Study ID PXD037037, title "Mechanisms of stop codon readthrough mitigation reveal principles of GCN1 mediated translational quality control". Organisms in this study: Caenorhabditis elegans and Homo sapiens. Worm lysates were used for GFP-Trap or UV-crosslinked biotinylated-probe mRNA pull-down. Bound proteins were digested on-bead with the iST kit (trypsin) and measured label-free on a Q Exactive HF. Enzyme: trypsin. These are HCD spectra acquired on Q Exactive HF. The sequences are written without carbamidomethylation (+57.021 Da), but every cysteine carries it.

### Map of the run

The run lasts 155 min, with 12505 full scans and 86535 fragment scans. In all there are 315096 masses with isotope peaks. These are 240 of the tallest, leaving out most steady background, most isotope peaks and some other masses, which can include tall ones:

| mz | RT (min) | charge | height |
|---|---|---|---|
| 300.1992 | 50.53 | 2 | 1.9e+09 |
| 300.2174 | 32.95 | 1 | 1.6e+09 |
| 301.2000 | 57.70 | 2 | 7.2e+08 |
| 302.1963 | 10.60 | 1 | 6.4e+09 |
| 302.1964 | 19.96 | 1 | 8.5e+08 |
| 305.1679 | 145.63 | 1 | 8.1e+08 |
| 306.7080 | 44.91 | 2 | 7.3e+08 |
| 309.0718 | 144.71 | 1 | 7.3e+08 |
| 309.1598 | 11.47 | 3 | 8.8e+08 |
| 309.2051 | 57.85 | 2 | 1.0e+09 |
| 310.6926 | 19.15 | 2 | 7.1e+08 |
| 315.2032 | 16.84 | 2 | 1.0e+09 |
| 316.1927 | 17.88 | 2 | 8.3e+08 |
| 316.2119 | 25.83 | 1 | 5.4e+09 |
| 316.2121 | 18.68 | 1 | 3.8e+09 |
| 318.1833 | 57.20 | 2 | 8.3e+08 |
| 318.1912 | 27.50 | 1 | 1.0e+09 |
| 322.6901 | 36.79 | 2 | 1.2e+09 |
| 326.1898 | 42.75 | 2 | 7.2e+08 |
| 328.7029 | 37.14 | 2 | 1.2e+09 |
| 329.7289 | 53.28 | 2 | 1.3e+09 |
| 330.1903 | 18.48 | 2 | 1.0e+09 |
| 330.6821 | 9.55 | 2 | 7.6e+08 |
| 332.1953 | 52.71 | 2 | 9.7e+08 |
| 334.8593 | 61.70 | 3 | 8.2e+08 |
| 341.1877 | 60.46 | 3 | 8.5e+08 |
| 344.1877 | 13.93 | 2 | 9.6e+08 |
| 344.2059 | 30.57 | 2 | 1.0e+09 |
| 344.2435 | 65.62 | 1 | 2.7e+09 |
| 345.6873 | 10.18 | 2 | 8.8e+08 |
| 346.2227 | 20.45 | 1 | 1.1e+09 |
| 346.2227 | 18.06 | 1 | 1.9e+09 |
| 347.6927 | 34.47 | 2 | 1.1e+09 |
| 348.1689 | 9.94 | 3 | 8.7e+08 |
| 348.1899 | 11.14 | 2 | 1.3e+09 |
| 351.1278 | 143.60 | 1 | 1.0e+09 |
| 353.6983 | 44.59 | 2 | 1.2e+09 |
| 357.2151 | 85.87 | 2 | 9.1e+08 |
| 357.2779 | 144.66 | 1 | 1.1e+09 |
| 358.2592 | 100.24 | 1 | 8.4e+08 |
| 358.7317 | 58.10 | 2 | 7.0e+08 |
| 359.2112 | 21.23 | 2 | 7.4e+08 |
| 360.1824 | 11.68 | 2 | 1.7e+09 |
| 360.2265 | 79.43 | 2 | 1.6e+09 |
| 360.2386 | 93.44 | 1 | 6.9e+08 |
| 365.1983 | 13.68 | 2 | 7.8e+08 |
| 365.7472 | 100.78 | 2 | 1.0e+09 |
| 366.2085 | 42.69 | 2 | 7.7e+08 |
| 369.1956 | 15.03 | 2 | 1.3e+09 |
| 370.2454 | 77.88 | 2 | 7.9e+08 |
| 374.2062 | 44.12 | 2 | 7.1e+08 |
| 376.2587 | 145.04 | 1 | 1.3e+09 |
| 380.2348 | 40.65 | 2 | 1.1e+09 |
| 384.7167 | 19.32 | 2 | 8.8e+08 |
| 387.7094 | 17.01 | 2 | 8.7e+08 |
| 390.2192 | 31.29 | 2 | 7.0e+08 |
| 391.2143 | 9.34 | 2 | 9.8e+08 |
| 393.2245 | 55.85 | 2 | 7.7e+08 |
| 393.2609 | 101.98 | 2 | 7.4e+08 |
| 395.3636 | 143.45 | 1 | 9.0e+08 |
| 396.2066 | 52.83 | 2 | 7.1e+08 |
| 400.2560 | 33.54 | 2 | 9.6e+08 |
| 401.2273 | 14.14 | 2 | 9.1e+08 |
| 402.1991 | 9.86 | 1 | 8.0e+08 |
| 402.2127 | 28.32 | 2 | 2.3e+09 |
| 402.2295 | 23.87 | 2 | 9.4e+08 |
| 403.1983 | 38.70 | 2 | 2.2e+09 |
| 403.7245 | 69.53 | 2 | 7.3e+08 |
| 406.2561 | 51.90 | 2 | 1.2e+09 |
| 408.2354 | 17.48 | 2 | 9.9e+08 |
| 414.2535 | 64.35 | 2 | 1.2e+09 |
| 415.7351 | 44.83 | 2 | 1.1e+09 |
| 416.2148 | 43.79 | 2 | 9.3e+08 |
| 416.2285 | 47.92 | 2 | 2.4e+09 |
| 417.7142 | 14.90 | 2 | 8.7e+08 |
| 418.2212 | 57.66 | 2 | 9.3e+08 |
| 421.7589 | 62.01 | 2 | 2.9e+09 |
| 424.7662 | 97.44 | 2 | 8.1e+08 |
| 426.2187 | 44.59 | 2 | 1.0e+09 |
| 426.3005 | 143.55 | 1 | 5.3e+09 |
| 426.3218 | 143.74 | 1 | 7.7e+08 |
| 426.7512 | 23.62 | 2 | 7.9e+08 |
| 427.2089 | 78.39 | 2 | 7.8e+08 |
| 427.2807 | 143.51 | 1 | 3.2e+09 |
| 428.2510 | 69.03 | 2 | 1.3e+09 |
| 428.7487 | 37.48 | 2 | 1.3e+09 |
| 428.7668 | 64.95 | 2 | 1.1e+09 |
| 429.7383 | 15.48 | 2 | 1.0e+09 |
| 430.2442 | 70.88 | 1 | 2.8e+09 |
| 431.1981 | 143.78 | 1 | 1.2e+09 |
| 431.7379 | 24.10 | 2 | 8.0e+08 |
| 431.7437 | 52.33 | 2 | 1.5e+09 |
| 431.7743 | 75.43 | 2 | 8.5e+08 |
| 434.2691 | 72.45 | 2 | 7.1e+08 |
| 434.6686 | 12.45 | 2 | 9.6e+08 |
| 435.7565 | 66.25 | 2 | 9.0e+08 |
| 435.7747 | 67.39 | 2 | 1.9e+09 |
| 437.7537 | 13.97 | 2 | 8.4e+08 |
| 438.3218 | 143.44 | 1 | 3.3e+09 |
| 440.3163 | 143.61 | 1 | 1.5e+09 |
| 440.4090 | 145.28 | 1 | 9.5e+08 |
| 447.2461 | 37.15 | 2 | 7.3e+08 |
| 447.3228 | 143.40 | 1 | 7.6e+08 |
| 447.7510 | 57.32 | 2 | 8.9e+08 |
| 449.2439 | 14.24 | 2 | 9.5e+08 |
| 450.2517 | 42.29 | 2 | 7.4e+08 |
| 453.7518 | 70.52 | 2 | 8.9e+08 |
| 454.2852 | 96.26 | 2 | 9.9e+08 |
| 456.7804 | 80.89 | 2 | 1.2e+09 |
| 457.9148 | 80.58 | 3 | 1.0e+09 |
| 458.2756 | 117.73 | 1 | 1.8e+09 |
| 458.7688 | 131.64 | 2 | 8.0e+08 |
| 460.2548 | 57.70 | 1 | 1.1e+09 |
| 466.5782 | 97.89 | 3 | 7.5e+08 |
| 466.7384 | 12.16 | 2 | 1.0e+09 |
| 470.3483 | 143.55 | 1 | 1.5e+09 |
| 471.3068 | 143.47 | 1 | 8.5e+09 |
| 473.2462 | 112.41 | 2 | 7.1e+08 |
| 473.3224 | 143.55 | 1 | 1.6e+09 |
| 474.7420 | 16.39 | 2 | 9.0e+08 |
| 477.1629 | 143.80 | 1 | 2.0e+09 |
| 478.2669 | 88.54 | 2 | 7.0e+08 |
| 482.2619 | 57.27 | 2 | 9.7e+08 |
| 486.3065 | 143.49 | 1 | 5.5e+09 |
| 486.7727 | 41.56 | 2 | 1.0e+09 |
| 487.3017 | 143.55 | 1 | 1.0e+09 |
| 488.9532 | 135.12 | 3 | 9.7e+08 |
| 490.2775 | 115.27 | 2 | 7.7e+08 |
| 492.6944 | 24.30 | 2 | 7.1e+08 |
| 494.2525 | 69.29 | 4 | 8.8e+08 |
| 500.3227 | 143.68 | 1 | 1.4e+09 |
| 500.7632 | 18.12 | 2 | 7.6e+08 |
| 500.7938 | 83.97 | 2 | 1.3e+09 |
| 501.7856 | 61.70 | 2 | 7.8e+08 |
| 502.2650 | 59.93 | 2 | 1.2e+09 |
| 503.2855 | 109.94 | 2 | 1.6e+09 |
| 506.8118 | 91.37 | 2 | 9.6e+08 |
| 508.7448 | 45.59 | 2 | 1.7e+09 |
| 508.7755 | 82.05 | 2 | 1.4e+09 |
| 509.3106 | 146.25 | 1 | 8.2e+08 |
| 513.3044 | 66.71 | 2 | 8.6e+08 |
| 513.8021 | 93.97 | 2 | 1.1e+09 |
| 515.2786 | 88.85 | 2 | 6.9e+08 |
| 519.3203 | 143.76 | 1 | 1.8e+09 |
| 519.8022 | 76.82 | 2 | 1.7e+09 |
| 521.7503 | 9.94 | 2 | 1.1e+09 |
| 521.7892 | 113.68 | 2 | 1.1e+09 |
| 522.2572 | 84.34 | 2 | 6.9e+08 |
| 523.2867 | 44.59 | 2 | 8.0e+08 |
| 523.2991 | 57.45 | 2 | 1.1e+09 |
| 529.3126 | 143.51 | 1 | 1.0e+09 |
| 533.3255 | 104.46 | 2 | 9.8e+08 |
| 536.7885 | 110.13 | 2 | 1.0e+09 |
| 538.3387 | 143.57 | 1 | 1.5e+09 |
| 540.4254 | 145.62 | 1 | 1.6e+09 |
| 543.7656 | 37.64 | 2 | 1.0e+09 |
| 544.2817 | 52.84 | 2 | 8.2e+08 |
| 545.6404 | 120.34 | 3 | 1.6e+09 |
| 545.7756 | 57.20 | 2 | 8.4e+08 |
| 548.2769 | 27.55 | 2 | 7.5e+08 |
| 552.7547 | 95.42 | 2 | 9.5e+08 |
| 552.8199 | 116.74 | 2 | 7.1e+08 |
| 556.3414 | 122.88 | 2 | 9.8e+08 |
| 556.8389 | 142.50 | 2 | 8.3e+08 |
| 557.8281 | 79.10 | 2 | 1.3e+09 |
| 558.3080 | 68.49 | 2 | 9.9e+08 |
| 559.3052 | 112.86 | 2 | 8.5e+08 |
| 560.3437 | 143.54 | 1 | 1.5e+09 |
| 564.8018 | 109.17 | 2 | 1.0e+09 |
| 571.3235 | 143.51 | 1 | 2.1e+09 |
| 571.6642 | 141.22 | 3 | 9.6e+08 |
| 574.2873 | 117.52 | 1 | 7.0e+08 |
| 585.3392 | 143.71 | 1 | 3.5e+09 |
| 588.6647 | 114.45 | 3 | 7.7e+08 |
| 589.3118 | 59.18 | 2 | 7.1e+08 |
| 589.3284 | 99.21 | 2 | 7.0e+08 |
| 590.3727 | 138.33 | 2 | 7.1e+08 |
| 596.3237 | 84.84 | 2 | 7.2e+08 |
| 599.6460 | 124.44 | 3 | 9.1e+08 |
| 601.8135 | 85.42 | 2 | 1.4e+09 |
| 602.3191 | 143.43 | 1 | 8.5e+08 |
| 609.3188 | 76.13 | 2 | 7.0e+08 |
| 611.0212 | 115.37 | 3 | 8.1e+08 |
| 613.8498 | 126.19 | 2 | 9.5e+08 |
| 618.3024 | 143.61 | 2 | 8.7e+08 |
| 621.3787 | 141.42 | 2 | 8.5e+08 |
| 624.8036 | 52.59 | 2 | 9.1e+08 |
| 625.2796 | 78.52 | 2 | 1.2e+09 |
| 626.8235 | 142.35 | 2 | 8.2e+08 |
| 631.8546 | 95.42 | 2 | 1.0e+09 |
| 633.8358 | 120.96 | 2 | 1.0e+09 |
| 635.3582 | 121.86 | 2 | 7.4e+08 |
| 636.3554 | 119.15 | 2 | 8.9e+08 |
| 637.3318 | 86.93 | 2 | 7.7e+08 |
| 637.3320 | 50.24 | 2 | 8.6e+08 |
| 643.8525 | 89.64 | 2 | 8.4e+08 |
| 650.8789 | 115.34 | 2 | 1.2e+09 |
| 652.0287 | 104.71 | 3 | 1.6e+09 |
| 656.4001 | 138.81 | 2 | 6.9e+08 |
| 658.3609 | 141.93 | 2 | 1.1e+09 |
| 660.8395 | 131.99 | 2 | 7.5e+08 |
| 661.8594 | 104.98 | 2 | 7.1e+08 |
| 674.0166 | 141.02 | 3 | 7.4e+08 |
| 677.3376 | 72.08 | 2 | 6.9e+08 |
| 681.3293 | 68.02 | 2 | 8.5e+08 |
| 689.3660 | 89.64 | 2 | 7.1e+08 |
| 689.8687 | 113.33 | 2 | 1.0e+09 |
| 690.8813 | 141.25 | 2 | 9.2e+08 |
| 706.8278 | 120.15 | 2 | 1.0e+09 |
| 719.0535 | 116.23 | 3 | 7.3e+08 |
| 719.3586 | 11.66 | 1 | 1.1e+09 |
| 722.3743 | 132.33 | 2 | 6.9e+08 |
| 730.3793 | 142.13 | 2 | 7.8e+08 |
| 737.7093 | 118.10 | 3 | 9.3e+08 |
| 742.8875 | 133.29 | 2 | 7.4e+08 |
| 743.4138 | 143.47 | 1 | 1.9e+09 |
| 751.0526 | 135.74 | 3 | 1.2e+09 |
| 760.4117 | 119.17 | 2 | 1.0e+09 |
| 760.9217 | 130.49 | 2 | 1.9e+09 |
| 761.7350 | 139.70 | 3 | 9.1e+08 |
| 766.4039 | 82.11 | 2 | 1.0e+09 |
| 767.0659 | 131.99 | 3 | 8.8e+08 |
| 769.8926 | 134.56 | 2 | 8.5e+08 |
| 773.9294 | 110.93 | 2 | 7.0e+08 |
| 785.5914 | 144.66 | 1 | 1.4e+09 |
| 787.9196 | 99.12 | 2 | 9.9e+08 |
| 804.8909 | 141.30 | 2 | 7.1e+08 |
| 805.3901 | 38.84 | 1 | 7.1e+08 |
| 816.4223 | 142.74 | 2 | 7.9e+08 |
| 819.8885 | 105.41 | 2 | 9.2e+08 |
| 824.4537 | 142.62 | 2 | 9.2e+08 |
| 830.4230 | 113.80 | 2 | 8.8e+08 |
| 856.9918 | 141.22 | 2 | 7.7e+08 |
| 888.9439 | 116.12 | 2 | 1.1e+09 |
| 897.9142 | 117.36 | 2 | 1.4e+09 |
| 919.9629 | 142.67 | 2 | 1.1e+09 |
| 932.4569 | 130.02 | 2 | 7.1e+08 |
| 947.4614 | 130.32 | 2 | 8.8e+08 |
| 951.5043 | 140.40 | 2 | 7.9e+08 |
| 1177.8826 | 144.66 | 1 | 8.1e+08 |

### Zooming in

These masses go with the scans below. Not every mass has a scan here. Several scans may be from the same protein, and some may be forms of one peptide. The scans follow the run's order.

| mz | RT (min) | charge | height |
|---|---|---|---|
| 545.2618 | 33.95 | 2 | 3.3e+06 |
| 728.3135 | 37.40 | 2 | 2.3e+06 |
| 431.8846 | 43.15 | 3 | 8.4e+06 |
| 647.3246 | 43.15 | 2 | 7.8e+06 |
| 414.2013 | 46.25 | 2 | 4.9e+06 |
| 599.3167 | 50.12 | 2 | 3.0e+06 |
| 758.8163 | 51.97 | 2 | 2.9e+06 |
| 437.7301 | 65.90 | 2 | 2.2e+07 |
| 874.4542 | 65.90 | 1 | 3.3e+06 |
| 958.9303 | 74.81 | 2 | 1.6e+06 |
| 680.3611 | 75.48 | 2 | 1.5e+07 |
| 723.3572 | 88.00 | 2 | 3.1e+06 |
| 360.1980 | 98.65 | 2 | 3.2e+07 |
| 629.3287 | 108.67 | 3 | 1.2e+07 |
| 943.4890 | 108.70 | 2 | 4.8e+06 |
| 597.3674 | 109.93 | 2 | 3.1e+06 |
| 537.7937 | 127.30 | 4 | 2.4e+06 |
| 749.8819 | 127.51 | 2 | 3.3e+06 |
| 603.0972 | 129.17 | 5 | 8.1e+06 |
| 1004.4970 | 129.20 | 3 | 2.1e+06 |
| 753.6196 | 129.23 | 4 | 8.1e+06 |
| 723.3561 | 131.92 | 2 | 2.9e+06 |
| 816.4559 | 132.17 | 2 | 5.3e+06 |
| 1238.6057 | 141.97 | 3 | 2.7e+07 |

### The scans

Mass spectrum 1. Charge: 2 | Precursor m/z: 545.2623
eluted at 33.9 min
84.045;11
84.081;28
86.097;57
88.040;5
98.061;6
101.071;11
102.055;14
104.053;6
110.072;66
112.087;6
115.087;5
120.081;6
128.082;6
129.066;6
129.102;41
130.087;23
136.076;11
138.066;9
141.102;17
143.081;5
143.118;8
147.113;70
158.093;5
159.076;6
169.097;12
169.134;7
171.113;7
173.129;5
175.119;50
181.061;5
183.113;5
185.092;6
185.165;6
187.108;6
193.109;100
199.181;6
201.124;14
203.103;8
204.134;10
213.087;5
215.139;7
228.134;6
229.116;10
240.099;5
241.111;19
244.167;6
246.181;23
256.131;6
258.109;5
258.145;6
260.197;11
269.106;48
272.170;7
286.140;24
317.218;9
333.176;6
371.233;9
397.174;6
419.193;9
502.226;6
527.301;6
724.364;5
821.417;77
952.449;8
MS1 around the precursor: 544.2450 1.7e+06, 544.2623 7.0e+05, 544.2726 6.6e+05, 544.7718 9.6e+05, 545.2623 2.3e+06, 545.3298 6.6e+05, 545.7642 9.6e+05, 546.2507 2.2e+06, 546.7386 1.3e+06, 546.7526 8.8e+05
Assigned peaks: y1 = 175.119, y6 = 724.364, y7 = 821.417, y8 = 952.449, b2 = 269.106, y1-17 = 158.093, a2 = 241.111, PSA internal = 256.131, PSAY internal = 419.193, imm(E-18) = 84.045, imm(E) = 102.055, imm(M) = 104.053, imm(H) = 110.072, imm(R-17) = 112.087, imm(Y) = 136.076
Match: HMPSAYVER (secure)

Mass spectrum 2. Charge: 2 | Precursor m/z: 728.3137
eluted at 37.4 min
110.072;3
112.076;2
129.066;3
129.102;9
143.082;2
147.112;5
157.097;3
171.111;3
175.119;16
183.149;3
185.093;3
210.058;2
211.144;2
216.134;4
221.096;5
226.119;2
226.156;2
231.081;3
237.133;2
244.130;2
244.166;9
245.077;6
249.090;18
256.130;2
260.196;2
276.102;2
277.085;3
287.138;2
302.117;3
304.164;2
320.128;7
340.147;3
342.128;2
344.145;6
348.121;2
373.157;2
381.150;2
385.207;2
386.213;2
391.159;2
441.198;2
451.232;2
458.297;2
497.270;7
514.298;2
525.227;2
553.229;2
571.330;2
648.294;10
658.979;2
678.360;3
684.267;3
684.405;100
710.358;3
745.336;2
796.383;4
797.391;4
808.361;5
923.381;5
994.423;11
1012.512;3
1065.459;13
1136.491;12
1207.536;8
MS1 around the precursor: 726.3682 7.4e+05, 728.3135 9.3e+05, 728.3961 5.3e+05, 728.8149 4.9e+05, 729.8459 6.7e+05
Assigned peaks: y1 = 175.119, y2 = 304.164, y3 = 451.232, y6 = 808.361, y7 = 923.381, y8 = 994.423, y9 = 1065.459, y10 = 1136.491, y11 = 1207.536, b2 = 249.090, b3 = 320.128, b4 = 391.159, y2-17 = 287.138, b2-64 = 185.093, b2-18 = 231.081, b3-64 = 256.130, b3-18 = 302.117, b4-18 = 373.157, a2 = 221.096, TAA-18 internal = 226.119, TAA internal = 244.130
Match: M[Oxidation]TAAAADNNEFER (secure)

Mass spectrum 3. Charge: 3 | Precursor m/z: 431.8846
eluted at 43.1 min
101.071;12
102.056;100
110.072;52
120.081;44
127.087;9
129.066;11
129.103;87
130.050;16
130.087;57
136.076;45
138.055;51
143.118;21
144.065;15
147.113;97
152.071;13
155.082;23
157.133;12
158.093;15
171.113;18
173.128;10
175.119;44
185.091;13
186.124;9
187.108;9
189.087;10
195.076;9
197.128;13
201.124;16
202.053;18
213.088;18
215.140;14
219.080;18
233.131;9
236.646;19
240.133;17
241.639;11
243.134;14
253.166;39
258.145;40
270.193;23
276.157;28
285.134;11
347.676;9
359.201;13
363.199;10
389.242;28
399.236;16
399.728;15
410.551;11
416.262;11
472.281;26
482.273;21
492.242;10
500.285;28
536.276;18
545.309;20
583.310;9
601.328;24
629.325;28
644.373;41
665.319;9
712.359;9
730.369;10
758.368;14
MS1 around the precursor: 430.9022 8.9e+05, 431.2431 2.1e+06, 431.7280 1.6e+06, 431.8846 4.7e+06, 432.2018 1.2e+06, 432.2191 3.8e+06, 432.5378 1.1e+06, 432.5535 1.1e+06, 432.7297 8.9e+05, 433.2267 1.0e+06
Assigned peaks: y1 = 147.113, y2 = 276.157, y3 = 389.242, y4 = 536.276, y5 = 665.319, b2 = 270.193, b3 = 399.236, b4 = 500.285, b5 = 629.325, b6 = 758.368, y1-18 = 129.103, y1-17 = 130.087, y2-18 = 258.145, y4-64 = 472.281, b2-17 = 253.166, b2-17^2 = 127.087, b4-18 = 482.273, b4-18^2 = 241.639, a5 = 601.328, precursor-64^3 = 410.551, imm(E) = 102.056
Match: LRETEEM[Oxidation]LEK (secure)

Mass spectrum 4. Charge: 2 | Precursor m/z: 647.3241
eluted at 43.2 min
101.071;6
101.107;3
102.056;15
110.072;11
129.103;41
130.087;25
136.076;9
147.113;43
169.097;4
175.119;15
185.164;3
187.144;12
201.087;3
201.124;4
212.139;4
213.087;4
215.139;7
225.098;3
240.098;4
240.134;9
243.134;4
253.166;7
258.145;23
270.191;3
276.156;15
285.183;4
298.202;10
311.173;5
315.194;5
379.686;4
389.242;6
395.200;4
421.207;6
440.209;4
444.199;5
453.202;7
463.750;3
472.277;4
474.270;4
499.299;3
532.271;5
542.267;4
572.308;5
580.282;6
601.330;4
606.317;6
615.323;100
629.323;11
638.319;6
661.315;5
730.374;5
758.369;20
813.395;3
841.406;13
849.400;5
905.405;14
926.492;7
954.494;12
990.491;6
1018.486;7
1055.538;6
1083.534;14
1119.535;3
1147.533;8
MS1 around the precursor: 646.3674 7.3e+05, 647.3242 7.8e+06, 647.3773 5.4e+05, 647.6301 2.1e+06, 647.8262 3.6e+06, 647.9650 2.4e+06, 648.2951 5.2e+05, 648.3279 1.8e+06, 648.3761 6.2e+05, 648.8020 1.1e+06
Same neutral mass as scan 3, in a different charge state and at about the same time. The peaks in common include that scan's b2, b5, b6, y1, y2 and y3.
Assigned peaks: y1 = 147.113, y2 = 276.156, y3 = 389.242, b2 = 270.191, b5 = 629.323, b6 = 758.369, b6^2 = 379.686, b7 = 905.405, b7^2 = 453.202, b8 = 1018.486, b9 = 1147.533, y1-18 = 129.103, y1-17 = 130.087, y2-18 = 258.145, y4-64 = 472.277, b2-17 = 253.166, b7-64 = 841.406, b7-18^2 = 444.199, b8-64 = 954.494, b9-64 = 1083.534, a5 = 601.330, a6 = 730.374, a8 = 990.491, a9 = 1119.535, precursor-64^2 = 615.323, precursor-18^2 = 638.319, imm(K) = 101.107, imm(E) = 102.056
Match: LRETEEM[Oxidation]LEK (secure)

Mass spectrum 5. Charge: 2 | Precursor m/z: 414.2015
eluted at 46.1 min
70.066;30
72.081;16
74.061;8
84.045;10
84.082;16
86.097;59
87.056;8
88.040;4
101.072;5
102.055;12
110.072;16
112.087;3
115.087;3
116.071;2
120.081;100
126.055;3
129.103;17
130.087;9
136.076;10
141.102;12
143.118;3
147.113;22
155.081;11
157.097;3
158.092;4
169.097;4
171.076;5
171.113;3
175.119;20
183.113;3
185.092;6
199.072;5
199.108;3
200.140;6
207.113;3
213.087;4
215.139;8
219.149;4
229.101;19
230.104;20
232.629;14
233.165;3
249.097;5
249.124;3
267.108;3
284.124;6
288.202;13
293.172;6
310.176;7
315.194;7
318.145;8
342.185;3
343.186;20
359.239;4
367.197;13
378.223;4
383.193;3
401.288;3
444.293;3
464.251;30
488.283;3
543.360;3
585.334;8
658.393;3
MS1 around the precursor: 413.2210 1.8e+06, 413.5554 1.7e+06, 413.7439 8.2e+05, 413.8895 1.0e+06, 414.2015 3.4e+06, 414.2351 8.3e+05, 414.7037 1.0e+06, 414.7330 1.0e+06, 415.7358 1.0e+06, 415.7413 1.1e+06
Assigned peaks: y1 = 147.113, y2 = 310.176, y3 = 367.197, y4 = 464.251, y4^2 = 232.629, y1-18 = 129.103, y1-17 = 130.087, b2-18 = 199.072, a1 = 102.055, PGY internal = 318.145, imm(P) = 70.066, imm(E-18) = 84.045, imm(K-17) = 84.082, imm(F) = 120.081, imm(Y) = 136.076
Match: ESFPGYK (probable)

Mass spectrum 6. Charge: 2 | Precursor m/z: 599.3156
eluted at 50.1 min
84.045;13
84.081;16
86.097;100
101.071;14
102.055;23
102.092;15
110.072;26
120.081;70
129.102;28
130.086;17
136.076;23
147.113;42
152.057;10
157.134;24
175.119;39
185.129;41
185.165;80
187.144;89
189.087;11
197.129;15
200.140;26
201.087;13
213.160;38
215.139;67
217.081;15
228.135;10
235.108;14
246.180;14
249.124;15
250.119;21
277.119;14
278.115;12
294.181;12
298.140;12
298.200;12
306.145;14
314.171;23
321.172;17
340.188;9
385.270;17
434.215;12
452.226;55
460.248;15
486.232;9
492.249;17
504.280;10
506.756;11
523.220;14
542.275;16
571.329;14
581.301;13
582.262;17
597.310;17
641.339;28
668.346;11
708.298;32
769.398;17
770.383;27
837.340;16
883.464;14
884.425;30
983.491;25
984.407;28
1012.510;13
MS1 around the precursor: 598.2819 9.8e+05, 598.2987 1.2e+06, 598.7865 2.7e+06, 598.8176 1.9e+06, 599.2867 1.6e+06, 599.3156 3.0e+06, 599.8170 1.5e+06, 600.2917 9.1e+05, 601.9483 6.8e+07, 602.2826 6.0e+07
Assigned peaks: y1 = 175.119, y4 = 460.248, y5 = 597.310, y6 = 668.346, y7 = 769.398, y8 = 884.425, y9 = 983.491, y9^2 = 492.249, b2 = 215.139, b2-18 = 197.129, a2 = 187.144, imm(L/I) = 86.097, imm(H) = 110.072
Match: TLVDTAHGIDR (secure)

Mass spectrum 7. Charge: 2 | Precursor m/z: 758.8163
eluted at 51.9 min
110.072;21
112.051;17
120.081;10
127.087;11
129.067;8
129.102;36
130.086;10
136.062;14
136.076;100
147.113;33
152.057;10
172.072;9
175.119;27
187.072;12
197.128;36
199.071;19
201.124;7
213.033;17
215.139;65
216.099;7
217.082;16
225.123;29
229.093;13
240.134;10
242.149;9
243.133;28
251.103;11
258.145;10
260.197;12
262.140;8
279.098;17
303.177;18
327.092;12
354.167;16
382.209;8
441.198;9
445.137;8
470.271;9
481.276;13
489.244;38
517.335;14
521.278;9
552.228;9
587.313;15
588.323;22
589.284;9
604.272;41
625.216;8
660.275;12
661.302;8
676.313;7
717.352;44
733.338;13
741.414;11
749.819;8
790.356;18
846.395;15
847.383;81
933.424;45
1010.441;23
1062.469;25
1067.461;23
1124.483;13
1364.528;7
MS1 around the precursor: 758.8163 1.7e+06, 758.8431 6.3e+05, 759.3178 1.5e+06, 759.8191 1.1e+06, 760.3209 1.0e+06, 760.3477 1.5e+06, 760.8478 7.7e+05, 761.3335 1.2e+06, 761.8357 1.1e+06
Assigned peaks: y6 = 589.284, y7 = 676.313, y8 = 733.338, y9 = 790.356, y10 = 847.383, y11 = 1010.441, y12 = 1067.461, y13 = 1124.483, b2 = 279.098, a2 = 251.103, GGG internal = 172.072, NGG internal = 229.093, imm(Y) = 136.076
Match: YDNGGYGGGSGGGGRW (secure)

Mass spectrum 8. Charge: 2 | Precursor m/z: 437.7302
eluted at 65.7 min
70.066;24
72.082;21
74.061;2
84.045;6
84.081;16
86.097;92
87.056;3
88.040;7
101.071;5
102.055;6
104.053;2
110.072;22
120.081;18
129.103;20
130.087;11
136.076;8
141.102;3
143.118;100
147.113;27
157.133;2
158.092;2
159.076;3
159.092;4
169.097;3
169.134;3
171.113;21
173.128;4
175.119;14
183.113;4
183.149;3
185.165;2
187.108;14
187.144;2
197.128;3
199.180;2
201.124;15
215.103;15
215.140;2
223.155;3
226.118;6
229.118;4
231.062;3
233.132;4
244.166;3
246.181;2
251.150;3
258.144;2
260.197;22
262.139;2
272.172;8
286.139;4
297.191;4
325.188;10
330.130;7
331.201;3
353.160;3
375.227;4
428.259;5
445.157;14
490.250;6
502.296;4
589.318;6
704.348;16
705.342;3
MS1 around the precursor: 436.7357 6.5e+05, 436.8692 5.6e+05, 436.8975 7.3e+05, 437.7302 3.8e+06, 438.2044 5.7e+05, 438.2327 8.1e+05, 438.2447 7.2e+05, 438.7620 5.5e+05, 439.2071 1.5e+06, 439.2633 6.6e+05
Assigned peaks: y1 = 147.113, y2 = 260.197, y3 = 375.227, y4 = 490.250, y5 = 589.318, y6 = 704.348, b2 = 171.113, b3 = 286.139, y1-18 = 129.103, y1-17 = 130.087, a2 = 143.118, a3 = 258.144, DV-28 internal = 187.108, LD-28 internal = 201.124, DV internal = 215.103, LD internal = 229.118, DD internal = 231.062, DVD internal = 330.130, DVDD internal = 445.157, imm(V) = 72.082, imm(K-17) = 84.081, imm(L/I) = 86.097, imm(D) = 88.040
Match: GLDVDDIK (secure)

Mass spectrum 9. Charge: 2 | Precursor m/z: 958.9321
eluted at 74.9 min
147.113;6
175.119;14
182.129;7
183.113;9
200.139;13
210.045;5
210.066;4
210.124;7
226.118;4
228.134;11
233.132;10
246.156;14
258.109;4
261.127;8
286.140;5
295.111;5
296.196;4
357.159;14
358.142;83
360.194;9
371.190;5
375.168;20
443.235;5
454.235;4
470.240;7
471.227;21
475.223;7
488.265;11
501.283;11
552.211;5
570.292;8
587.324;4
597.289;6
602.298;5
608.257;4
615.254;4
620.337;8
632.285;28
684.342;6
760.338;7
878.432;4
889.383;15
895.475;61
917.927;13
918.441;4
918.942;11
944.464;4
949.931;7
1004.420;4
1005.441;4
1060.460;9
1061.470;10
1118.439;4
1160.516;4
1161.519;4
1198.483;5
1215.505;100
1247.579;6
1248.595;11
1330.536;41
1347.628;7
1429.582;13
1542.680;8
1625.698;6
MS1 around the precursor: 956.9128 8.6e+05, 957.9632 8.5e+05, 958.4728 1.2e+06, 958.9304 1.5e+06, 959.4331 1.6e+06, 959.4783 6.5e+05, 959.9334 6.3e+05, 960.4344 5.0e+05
Assigned peaks: y1 = 175.119, y2 = 246.156, y5 = 632.285, y6 = 760.338, y7 = 889.383, y8 = 1004.420, y9 = 1118.439, y10 = 1215.505, y10^2 = 608.257, y11 = 1330.536, y12 = 1429.582, b2 = 228.134, b3 = 375.168, b5 = 587.324, y5-17 = 615.254, y10-17 = 1198.483, b2-18 = 210.124, b3-18 = 357.159, b3-17 = 358.142, b4-18 = 470.240, b4-17 = 471.227, b5-17 = 570.292, b6-18 = 684.342, a2 = 200.139, precursor-18^2 = 949.931, QP internal = 226.118, M[Oxidation]L-28 internal = 233.132, EQ internal = 258.109, M[Oxidation]L internal = 261.127, VM[Oxidation]L internal = 360.194, M[Oxidation]LVD internal = 475.223
Match: QVM[Oxidation]LVDPNDEQPCEAR (secure)

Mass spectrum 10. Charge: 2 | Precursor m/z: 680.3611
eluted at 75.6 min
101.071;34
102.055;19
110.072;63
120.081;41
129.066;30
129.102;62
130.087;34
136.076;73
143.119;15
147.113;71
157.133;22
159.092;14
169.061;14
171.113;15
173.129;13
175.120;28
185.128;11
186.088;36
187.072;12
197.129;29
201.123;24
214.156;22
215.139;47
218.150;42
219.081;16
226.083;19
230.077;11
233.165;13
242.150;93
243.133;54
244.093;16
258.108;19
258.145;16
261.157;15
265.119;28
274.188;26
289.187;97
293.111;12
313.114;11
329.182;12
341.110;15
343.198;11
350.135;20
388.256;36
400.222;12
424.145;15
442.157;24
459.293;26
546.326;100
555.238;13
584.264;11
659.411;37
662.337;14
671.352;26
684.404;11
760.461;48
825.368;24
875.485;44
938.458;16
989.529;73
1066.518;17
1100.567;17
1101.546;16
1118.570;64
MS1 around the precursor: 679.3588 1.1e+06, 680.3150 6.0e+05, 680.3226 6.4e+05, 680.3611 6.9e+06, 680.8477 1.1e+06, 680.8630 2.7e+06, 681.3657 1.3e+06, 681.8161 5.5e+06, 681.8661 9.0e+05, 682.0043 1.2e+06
Assigned peaks: y1 = 147.113, y2 = 218.150, y3 = 289.187, y4 = 388.256, y5 = 459.293, y6 = 546.326, y7 = 659.411, y8 = 760.461, y9 = 875.485, y10 = 989.529, y11 = 1118.570, b2 = 129.066, b3 = 242.150, y1-18 = 129.102, y1-17 = 130.087, y2-17 = 201.123, y11-18 = 1100.567, y11-17 = 1101.546, a2 = 101.071, a3 = 214.156, precursor-18^2 = 671.352, AV-28 internal = 143.119, AI-28 internal = 157.133, AV internal = 171.113, AI internal = 185.128, TI-18 internal = 197.129, TI internal = 215.139, EN-18 internal = 226.083, ND internal = 230.077, IE internal = 243.133, EN internal = 244.093, SAV internal = 258.145, SAVA internal = 329.182, imm(E) = 102.055
Match: GAIENDTISAVAAK (secure)

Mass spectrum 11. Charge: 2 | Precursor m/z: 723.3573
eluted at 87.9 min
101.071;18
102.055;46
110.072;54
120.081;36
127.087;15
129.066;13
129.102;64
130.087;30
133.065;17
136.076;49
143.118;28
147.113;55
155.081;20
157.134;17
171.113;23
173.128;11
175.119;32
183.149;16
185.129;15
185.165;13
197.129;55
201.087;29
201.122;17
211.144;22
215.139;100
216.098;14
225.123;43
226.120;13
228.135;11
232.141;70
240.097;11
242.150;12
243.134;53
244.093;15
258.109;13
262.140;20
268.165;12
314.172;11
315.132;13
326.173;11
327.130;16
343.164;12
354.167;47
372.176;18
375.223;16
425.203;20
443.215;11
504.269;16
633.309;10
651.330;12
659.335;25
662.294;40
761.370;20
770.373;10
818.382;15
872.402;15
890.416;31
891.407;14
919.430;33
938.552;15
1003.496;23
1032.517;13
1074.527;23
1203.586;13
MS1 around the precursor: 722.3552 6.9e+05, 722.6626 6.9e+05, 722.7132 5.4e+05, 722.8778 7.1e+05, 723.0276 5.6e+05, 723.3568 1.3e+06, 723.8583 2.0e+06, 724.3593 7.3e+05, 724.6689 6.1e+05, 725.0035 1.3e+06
Assigned peaks: y1 = 147.113, y2 = 262.140, y3 = 375.223, y4 = 504.269, y5 = 633.309, y6 = 761.370, y7 = 890.416, y8 = 1003.496, y9 = 1074.527, y10 = 1203.586, b2 = 243.134, b3 = 372.176, b4 = 443.215, y1-18 = 129.102, y1-17 = 130.087, y7-18 = 872.402, b2-18 = 225.123, b3-18 = 354.167, b4-18 = 425.203, a1 = 102.055, a2 = 215.139, LEA internal = 314.172, imm(Q) = 101.071
Match: ELEALEQEELDK (secure)

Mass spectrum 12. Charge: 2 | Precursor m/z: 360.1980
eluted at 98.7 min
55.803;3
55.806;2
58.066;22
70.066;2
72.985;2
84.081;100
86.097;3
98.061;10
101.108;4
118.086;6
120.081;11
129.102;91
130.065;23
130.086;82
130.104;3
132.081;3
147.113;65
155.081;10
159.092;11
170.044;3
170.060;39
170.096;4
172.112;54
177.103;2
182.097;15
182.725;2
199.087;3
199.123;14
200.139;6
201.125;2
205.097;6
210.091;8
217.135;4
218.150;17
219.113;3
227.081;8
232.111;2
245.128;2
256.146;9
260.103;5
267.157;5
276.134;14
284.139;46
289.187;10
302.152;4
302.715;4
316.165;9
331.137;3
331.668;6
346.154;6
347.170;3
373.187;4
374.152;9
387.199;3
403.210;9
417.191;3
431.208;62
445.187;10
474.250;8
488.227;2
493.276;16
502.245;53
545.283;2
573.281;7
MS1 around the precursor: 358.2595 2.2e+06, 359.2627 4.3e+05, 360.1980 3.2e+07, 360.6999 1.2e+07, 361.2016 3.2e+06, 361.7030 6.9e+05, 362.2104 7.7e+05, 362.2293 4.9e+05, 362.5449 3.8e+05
Assigned peaks: -
Match: unassigned

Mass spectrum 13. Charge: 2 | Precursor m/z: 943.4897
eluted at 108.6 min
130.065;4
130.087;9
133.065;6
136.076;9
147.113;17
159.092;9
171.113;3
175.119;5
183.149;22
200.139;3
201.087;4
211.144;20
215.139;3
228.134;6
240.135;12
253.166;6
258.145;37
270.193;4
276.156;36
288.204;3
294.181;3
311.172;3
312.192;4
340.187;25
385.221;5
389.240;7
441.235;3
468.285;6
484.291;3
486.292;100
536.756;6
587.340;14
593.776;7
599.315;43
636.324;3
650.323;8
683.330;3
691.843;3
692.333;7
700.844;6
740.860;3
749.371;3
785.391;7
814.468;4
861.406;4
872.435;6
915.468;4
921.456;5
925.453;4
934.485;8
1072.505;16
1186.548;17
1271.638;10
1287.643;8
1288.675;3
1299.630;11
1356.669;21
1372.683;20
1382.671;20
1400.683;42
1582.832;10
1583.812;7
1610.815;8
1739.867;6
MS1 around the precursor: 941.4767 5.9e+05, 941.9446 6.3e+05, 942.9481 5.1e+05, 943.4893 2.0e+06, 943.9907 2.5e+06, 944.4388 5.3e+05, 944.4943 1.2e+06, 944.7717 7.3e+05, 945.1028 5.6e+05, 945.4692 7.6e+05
Assigned peaks: y1 = 147.113, y2 = 276.156, y3 = 389.240, y4 = 486.292, y5 = 587.340, y7 = 814.468, b2 = 270.193, b3 = 385.221, b4 = 484.291, b5 = 599.315, b6 = 785.391, b7 = 872.435, b9 = 1072.505, b9^2 = 536.756, b10 = 1186.548, b10^2 = 593.776, b11 = 1299.630, b11^2 = 650.323, b12 = 1400.683, b12^2 = 700.844, b13^2 = 749.371, b14 = 1610.815, b15 = 1739.867, y1-17 = 130.087, y2-18 = 258.145, y4-18 = 468.285, b2-17 = 253.166, b8-18 = 925.453, b12-18 = 1382.671, b12-18^2 = 691.843, b12-17^2 = 692.333, b13-17^2 = 740.860, a11 = 1271.638, a12 = 1372.683, a14 = 1582.832, precursor-18^2 = 934.485, PI-28 internal = 183.149, NL-28 internal = 200.139, AE internal = 201.087, PI internal = 211.144, LT internal = 215.139, NL internal = 228.134, LTP-18 internal = 294.181, LTP internal = 312.192, PIE internal = 340.187, TPIE internal = 441.235, imm(W) = 159.092
Match: LRDVDWSAENLTPIEK (secure)

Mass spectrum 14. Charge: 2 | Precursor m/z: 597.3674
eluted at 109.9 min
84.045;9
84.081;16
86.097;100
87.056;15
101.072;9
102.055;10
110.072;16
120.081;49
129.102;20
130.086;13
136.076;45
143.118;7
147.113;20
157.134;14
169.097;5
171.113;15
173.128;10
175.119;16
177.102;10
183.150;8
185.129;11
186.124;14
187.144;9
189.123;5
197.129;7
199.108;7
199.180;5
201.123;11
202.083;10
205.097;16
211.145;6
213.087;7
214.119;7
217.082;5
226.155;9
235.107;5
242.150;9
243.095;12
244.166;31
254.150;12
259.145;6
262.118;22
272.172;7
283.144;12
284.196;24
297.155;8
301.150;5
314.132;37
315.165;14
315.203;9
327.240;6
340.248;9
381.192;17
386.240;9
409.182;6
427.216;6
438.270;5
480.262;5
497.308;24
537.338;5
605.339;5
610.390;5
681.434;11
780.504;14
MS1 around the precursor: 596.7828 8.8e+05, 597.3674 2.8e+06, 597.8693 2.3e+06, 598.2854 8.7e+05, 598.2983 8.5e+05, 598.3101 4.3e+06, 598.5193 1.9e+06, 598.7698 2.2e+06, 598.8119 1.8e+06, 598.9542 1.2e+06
Assigned peaks: y1 = 147.113, y2 = 244.166, y5 = 497.308, y6 = 610.390, y7 = 681.434, y8 = 780.504, b2 = 201.123, b3 = 315.165, y1-18 = 129.102, y1-17 = 130.086, y2-18 = 226.155, b3-18 = 297.155, a2 = 173.128, PGV internal = 254.150, VAL internal = 284.196, SNV internal = 301.150, imm(K-17) = 84.081, imm(L/I) = 86.097, imm(N) = 87.056
Match: ISNVVALPGVPK (secure)

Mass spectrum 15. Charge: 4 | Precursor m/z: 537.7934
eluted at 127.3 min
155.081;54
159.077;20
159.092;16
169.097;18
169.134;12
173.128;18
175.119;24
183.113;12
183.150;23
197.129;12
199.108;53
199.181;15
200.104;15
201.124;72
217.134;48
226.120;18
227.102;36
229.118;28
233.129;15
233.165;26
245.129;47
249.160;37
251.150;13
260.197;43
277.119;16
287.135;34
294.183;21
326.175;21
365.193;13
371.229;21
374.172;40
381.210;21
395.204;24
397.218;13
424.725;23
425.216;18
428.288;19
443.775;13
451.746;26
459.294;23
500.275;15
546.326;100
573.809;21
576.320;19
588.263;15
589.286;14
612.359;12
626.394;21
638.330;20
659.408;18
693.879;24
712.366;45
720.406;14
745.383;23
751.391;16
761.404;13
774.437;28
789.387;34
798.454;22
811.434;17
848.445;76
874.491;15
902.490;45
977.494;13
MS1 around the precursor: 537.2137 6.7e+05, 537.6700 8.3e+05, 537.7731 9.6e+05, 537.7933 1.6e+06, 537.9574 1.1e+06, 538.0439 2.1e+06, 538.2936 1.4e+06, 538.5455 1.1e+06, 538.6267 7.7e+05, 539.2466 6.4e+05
Assigned peaks: y2 = 260.197, y4 = 459.294, y5 = 546.326, y6 = 659.408, y7 = 774.437, b2 = 201.124, b4 = 425.216, b8^2 = 395.204, b9 = 902.490, b9^2 = 451.746, b10^2 = 500.275, b11^2 = 573.809, b12^2 = 638.330, b14^2 = 745.383, y3-17 = 371.229, b2-18 = 183.113, a2 = 173.128, a4 = 397.218, a9 = 874.491, SAQ internal = 287.135, HIGG internal = 365.193, PFE internal = 374.172
Match: VTSHIGGHLPFEVDISAQIK (secure)

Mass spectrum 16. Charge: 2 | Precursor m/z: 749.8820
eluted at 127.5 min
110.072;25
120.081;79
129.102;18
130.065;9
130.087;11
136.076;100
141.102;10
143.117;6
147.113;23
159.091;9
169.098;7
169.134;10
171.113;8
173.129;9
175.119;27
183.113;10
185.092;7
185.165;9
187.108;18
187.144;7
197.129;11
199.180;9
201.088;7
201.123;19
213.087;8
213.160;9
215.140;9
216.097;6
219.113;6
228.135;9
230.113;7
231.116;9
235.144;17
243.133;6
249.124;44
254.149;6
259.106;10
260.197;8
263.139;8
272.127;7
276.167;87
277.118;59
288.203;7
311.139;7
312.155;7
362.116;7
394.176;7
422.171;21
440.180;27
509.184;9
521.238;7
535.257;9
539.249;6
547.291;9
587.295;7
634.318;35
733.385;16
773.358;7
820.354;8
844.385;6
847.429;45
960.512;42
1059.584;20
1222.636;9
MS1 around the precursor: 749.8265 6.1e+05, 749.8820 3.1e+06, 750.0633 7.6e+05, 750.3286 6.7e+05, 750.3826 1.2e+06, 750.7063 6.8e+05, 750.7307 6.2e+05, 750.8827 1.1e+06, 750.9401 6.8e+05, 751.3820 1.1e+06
Assigned peaks: y1 = 175.119, y2 = 276.167, y5 = 547.291, y6 = 634.318, y7 = 733.385, y8 = 847.429, y9 = 960.512, y10 = 1059.584, y11 = 1222.636, b2 = 277.118, b3 = 440.180, b4 = 539.249, b2-18 = 259.106, b3-18 = 422.171, b4-18 = 521.238, a2 = 249.124, VS-18 internal = 169.098, VL-28 internal = 185.165, VS internal = 187.108, VL internal = 213.160, LN internal = 228.135, YV-28 internal = 235.144, YV internal = 263.139, GVD internal = 272.127, FY internal = 311.139, imm(F) = 120.081, imm(Y) = 136.076
Match: EFYVLNVSGVDTR (secure)

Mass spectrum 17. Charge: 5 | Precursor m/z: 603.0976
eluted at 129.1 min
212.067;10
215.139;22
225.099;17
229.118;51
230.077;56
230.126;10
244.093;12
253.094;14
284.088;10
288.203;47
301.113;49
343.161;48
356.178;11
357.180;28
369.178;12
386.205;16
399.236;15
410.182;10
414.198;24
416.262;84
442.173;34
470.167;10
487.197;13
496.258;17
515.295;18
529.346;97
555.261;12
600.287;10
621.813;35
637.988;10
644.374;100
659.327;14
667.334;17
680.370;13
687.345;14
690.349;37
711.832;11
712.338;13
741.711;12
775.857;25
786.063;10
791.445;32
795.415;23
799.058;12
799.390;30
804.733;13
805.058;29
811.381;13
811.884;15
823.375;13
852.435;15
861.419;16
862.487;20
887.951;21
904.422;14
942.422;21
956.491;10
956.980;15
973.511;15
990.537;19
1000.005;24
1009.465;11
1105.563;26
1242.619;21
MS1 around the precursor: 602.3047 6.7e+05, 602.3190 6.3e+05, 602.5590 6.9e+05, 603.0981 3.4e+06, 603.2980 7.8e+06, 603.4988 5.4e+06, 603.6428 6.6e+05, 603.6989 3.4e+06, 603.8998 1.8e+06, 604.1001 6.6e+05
Assigned peaks: y2 = 288.203, y3 = 416.262, y4 = 529.346, y5 = 644.374, y6 = 791.445, y7 = 862.487, y8 = 990.537, y9 = 1105.563, y10 = 1242.619, y10^2 = 621.813, y11^2 = 690.349, y13^2 = 795.415, y14^2 = 852.435, y15^2 = 887.951, y16^2 = 956.491, y16^3 = 637.988, y17^2 = 1000.005, y21^3 = 804.733, b2 = 229.118, b3 = 343.161, b4 = 414.198, b5 = 600.287, b13^2 = 711.832, y3-17 = 399.236, y8-17 = 973.511, a4 = 386.205, SH internal = 225.099, DN internal = 230.077, NE internal = 244.093, HD internal = 253.094, DNA internal = 301.113, NEI internal = 357.180, SHAN internal = 410.182, DNAW internal = 487.197, b13^2+i = 712.338
Match: IDNAWGNEISHANPLHHDQAFDLQIR (secure)

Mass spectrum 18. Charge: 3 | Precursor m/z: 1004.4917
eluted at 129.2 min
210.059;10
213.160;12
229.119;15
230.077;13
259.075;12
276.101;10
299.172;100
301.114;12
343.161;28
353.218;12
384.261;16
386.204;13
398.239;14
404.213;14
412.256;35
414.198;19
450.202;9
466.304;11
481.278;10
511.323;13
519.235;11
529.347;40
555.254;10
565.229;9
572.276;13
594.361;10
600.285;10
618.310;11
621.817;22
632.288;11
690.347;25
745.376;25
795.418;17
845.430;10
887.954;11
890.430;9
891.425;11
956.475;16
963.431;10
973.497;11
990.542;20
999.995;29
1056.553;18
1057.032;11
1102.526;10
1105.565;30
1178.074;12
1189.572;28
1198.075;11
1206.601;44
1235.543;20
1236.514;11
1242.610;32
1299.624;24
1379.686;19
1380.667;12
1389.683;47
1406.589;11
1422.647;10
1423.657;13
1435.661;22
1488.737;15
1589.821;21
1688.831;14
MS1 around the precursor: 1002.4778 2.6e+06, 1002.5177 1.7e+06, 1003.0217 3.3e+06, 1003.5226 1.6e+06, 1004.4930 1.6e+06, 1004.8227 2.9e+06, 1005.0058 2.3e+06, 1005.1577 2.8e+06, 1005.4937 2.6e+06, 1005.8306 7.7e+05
Same neutral mass as scan 17, in a different charge state and at about the same time. Shared peaks include that scan's y9, y10, y10^2, y11^2, y13^2, y15^2, y16^2 and y17^2.
Assigned peaks: y4 = 529.347, y8 = 990.542, y9 = 1105.565, y10 = 1242.610, y10^2 = 621.817, y11 = 1379.686, y11^2 = 690.347, y13 = 1589.821, y13^2 = 795.418, y15^2 = 887.954, y16^2 = 956.475, y17^2 = 999.995, y18^2 = 1056.553, y20^2 = 1178.074, y21^2 = 1206.601, y22^2 = 1299.624, b2 = 229.119, b3 = 343.161, b4 = 414.198, b5 = 600.285, b13 = 1422.647, y8-17 = 973.497, y21-17^2 = 1198.075, a4 = 386.204, DN internal = 230.077, DNA internal = 301.114, b13+i = 1423.657
Match: IDNAWGNEISHANPLHHDQAFDLQIR (secure)

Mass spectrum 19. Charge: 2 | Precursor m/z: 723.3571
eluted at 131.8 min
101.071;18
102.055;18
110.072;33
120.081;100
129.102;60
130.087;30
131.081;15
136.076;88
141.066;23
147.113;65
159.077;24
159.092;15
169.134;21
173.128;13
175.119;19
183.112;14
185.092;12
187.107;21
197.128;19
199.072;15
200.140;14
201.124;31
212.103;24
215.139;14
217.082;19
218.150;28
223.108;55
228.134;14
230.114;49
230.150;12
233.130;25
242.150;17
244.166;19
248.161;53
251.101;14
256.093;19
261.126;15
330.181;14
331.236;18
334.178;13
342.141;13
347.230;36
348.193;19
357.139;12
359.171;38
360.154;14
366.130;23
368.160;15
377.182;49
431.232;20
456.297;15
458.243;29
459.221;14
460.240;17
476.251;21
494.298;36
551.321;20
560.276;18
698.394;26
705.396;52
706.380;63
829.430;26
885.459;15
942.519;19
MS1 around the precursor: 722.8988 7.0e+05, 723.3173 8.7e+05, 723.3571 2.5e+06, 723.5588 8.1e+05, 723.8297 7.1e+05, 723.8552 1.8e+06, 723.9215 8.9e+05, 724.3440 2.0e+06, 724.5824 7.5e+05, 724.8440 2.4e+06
Assigned peaks: y1 = 147.113, y2 = 218.150, y3 = 331.236, y4 = 494.298, y5 = 551.321, y6 = 698.394, y7 = 829.430, y8 = 942.519, b2 = 159.077, y1-18 = 129.102, y1-17 = 130.087, y2-18 = 200.140, y2-17 = 201.124, b2-18 = 141.066, b3-18 = 256.093, b4-18 = 357.139, a2 = 131.081, GYI internal = 334.178, YIA internal = 348.193, FGY internal = 368.160, imm(E) = 102.055, imm(F) = 120.081, imm(Y) = 136.076
Match: GTDTELMFGYIAK (secure)

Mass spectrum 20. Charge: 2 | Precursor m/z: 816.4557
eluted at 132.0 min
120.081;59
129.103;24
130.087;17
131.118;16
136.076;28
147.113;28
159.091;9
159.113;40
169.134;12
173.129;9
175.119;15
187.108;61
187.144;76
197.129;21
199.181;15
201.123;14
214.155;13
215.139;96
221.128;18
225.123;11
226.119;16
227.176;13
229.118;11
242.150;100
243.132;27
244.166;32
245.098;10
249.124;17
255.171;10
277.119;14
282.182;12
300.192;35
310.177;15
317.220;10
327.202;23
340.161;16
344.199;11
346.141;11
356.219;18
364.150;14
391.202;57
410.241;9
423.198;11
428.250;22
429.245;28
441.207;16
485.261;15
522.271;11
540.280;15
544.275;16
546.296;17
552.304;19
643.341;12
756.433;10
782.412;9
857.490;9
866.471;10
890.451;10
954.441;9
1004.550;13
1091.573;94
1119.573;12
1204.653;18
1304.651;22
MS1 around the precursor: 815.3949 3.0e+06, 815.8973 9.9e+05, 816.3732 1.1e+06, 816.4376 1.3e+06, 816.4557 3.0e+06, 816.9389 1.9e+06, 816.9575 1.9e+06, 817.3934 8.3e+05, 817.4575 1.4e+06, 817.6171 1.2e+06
Assigned peaks: y1 = 147.113, y2 = 310.177, y4 = 552.304, y7 = 866.471, y9 = 1091.573, y9^2 = 546.296, y10 = 1204.653, b2 = 187.108, b3 = 300.192, b4 = 428.250, y1-18 = 129.103, y1-17 = 130.087, b3-18 = 282.182, b4-18 = 410.241, a2 = 159.113, PQN internal = 340.161, PQNT internal = 441.207, PQNTV internal = 540.280, imm(Y) = 136.076
Match: SVLQLPQNTVLEYK (secure)

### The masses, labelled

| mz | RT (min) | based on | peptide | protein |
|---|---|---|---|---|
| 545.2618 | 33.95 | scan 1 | HMPSAYVER | mrpl-24 |
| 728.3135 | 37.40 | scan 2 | M[Oxidation]TAAAADNNEFER | emb-4 |
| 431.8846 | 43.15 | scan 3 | LRETEEM[Oxidation]LEK | vps-32.1 |
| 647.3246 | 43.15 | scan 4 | LRETEEM[Oxidation]LEK | vps-32.1 |
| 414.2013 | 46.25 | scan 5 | ESFPGYK | emb-4 |
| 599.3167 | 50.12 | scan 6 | TLVDTAHGIDR | Beta-glucuronidase (Q95Q32) |
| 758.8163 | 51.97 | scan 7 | YDNGGYGGGSGGGGRW | ddx-17 |
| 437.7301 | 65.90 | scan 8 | GLDVDDIK | ddx-17 |
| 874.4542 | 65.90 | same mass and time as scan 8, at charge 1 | GLDVDDIK | ddx-17 |
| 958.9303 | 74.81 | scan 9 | QVM[Oxidation]LVDPNDEQPCEAR | mrpl-24 |
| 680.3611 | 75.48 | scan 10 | GAIENDTISAVAAK | emb-4 |
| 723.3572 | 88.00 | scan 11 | ELEALEQEELDK | vps-32.1 |
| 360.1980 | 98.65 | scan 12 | unknown | - |
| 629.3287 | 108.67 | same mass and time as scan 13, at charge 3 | LRDVDWSAENLTPIEK | ddx-17 |
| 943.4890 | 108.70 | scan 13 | LRDVDWSAENLTPIEK | ddx-17 |
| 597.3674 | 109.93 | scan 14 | ISNVVALPGVPK | flad-1 |
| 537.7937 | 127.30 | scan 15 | VTSHIGGHLPFEVDISAQIK | Beta-glucuronidase (Q95Q32) |
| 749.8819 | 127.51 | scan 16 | EFYVLNVSGVDTR | emb-4 |
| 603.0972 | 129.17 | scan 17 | IDNAWGNEISHANPLHHDQAFDLQIR | lec-9 |
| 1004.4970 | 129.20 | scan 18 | IDNAWGNEISHANPLHHDQAFDLQIR | lec-9 |
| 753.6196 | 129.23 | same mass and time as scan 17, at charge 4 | IDNAWGNEISHANPLHHDQAFDLQIR | lec-9 |
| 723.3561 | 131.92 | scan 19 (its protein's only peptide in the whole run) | GTDTELMFGYIAK | shc-1 (rests on one peptide) |
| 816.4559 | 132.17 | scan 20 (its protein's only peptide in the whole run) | SVLQLPQNTVLEYK | ife-4 (rests on one peptide) |
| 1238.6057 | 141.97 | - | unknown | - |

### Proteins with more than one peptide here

- Scans 1 and 9: 2 peptides of Large ribosomal subunit protein uL24m (mrpl-24, P91353). These scans cover residues 22-30 and 177-192 of its 278 residues.
- Scans 2, 5, 10 and 16: 4 peptides of Intron-binding protein aquarius (emb-4, Q9U1Q7). These scans cover residues 14-27, 202-214, 354-366 and 737-743 of its 1467 residues.
- Scans 3, 4 and 11: 2 peptides of Charged multivesicular body protein 4b (vps-32.1, Q18886). These scans cover residues 26-35 and 164-175 of its 221 residues.
- Scans 6 and 15: 2 peptides of Beta-glucuronidase (CELE_Y105E8B.9, Q95Q32). These scans cover residues 131-150 and 452-462 of its 628 residues.
- Scans 7, 8 and 13: 3 peptides of RNA helicase (ddx-17, Q9XUW5). These scans cover residues 77-92, 439-446 and 546-561 of its 561 residues.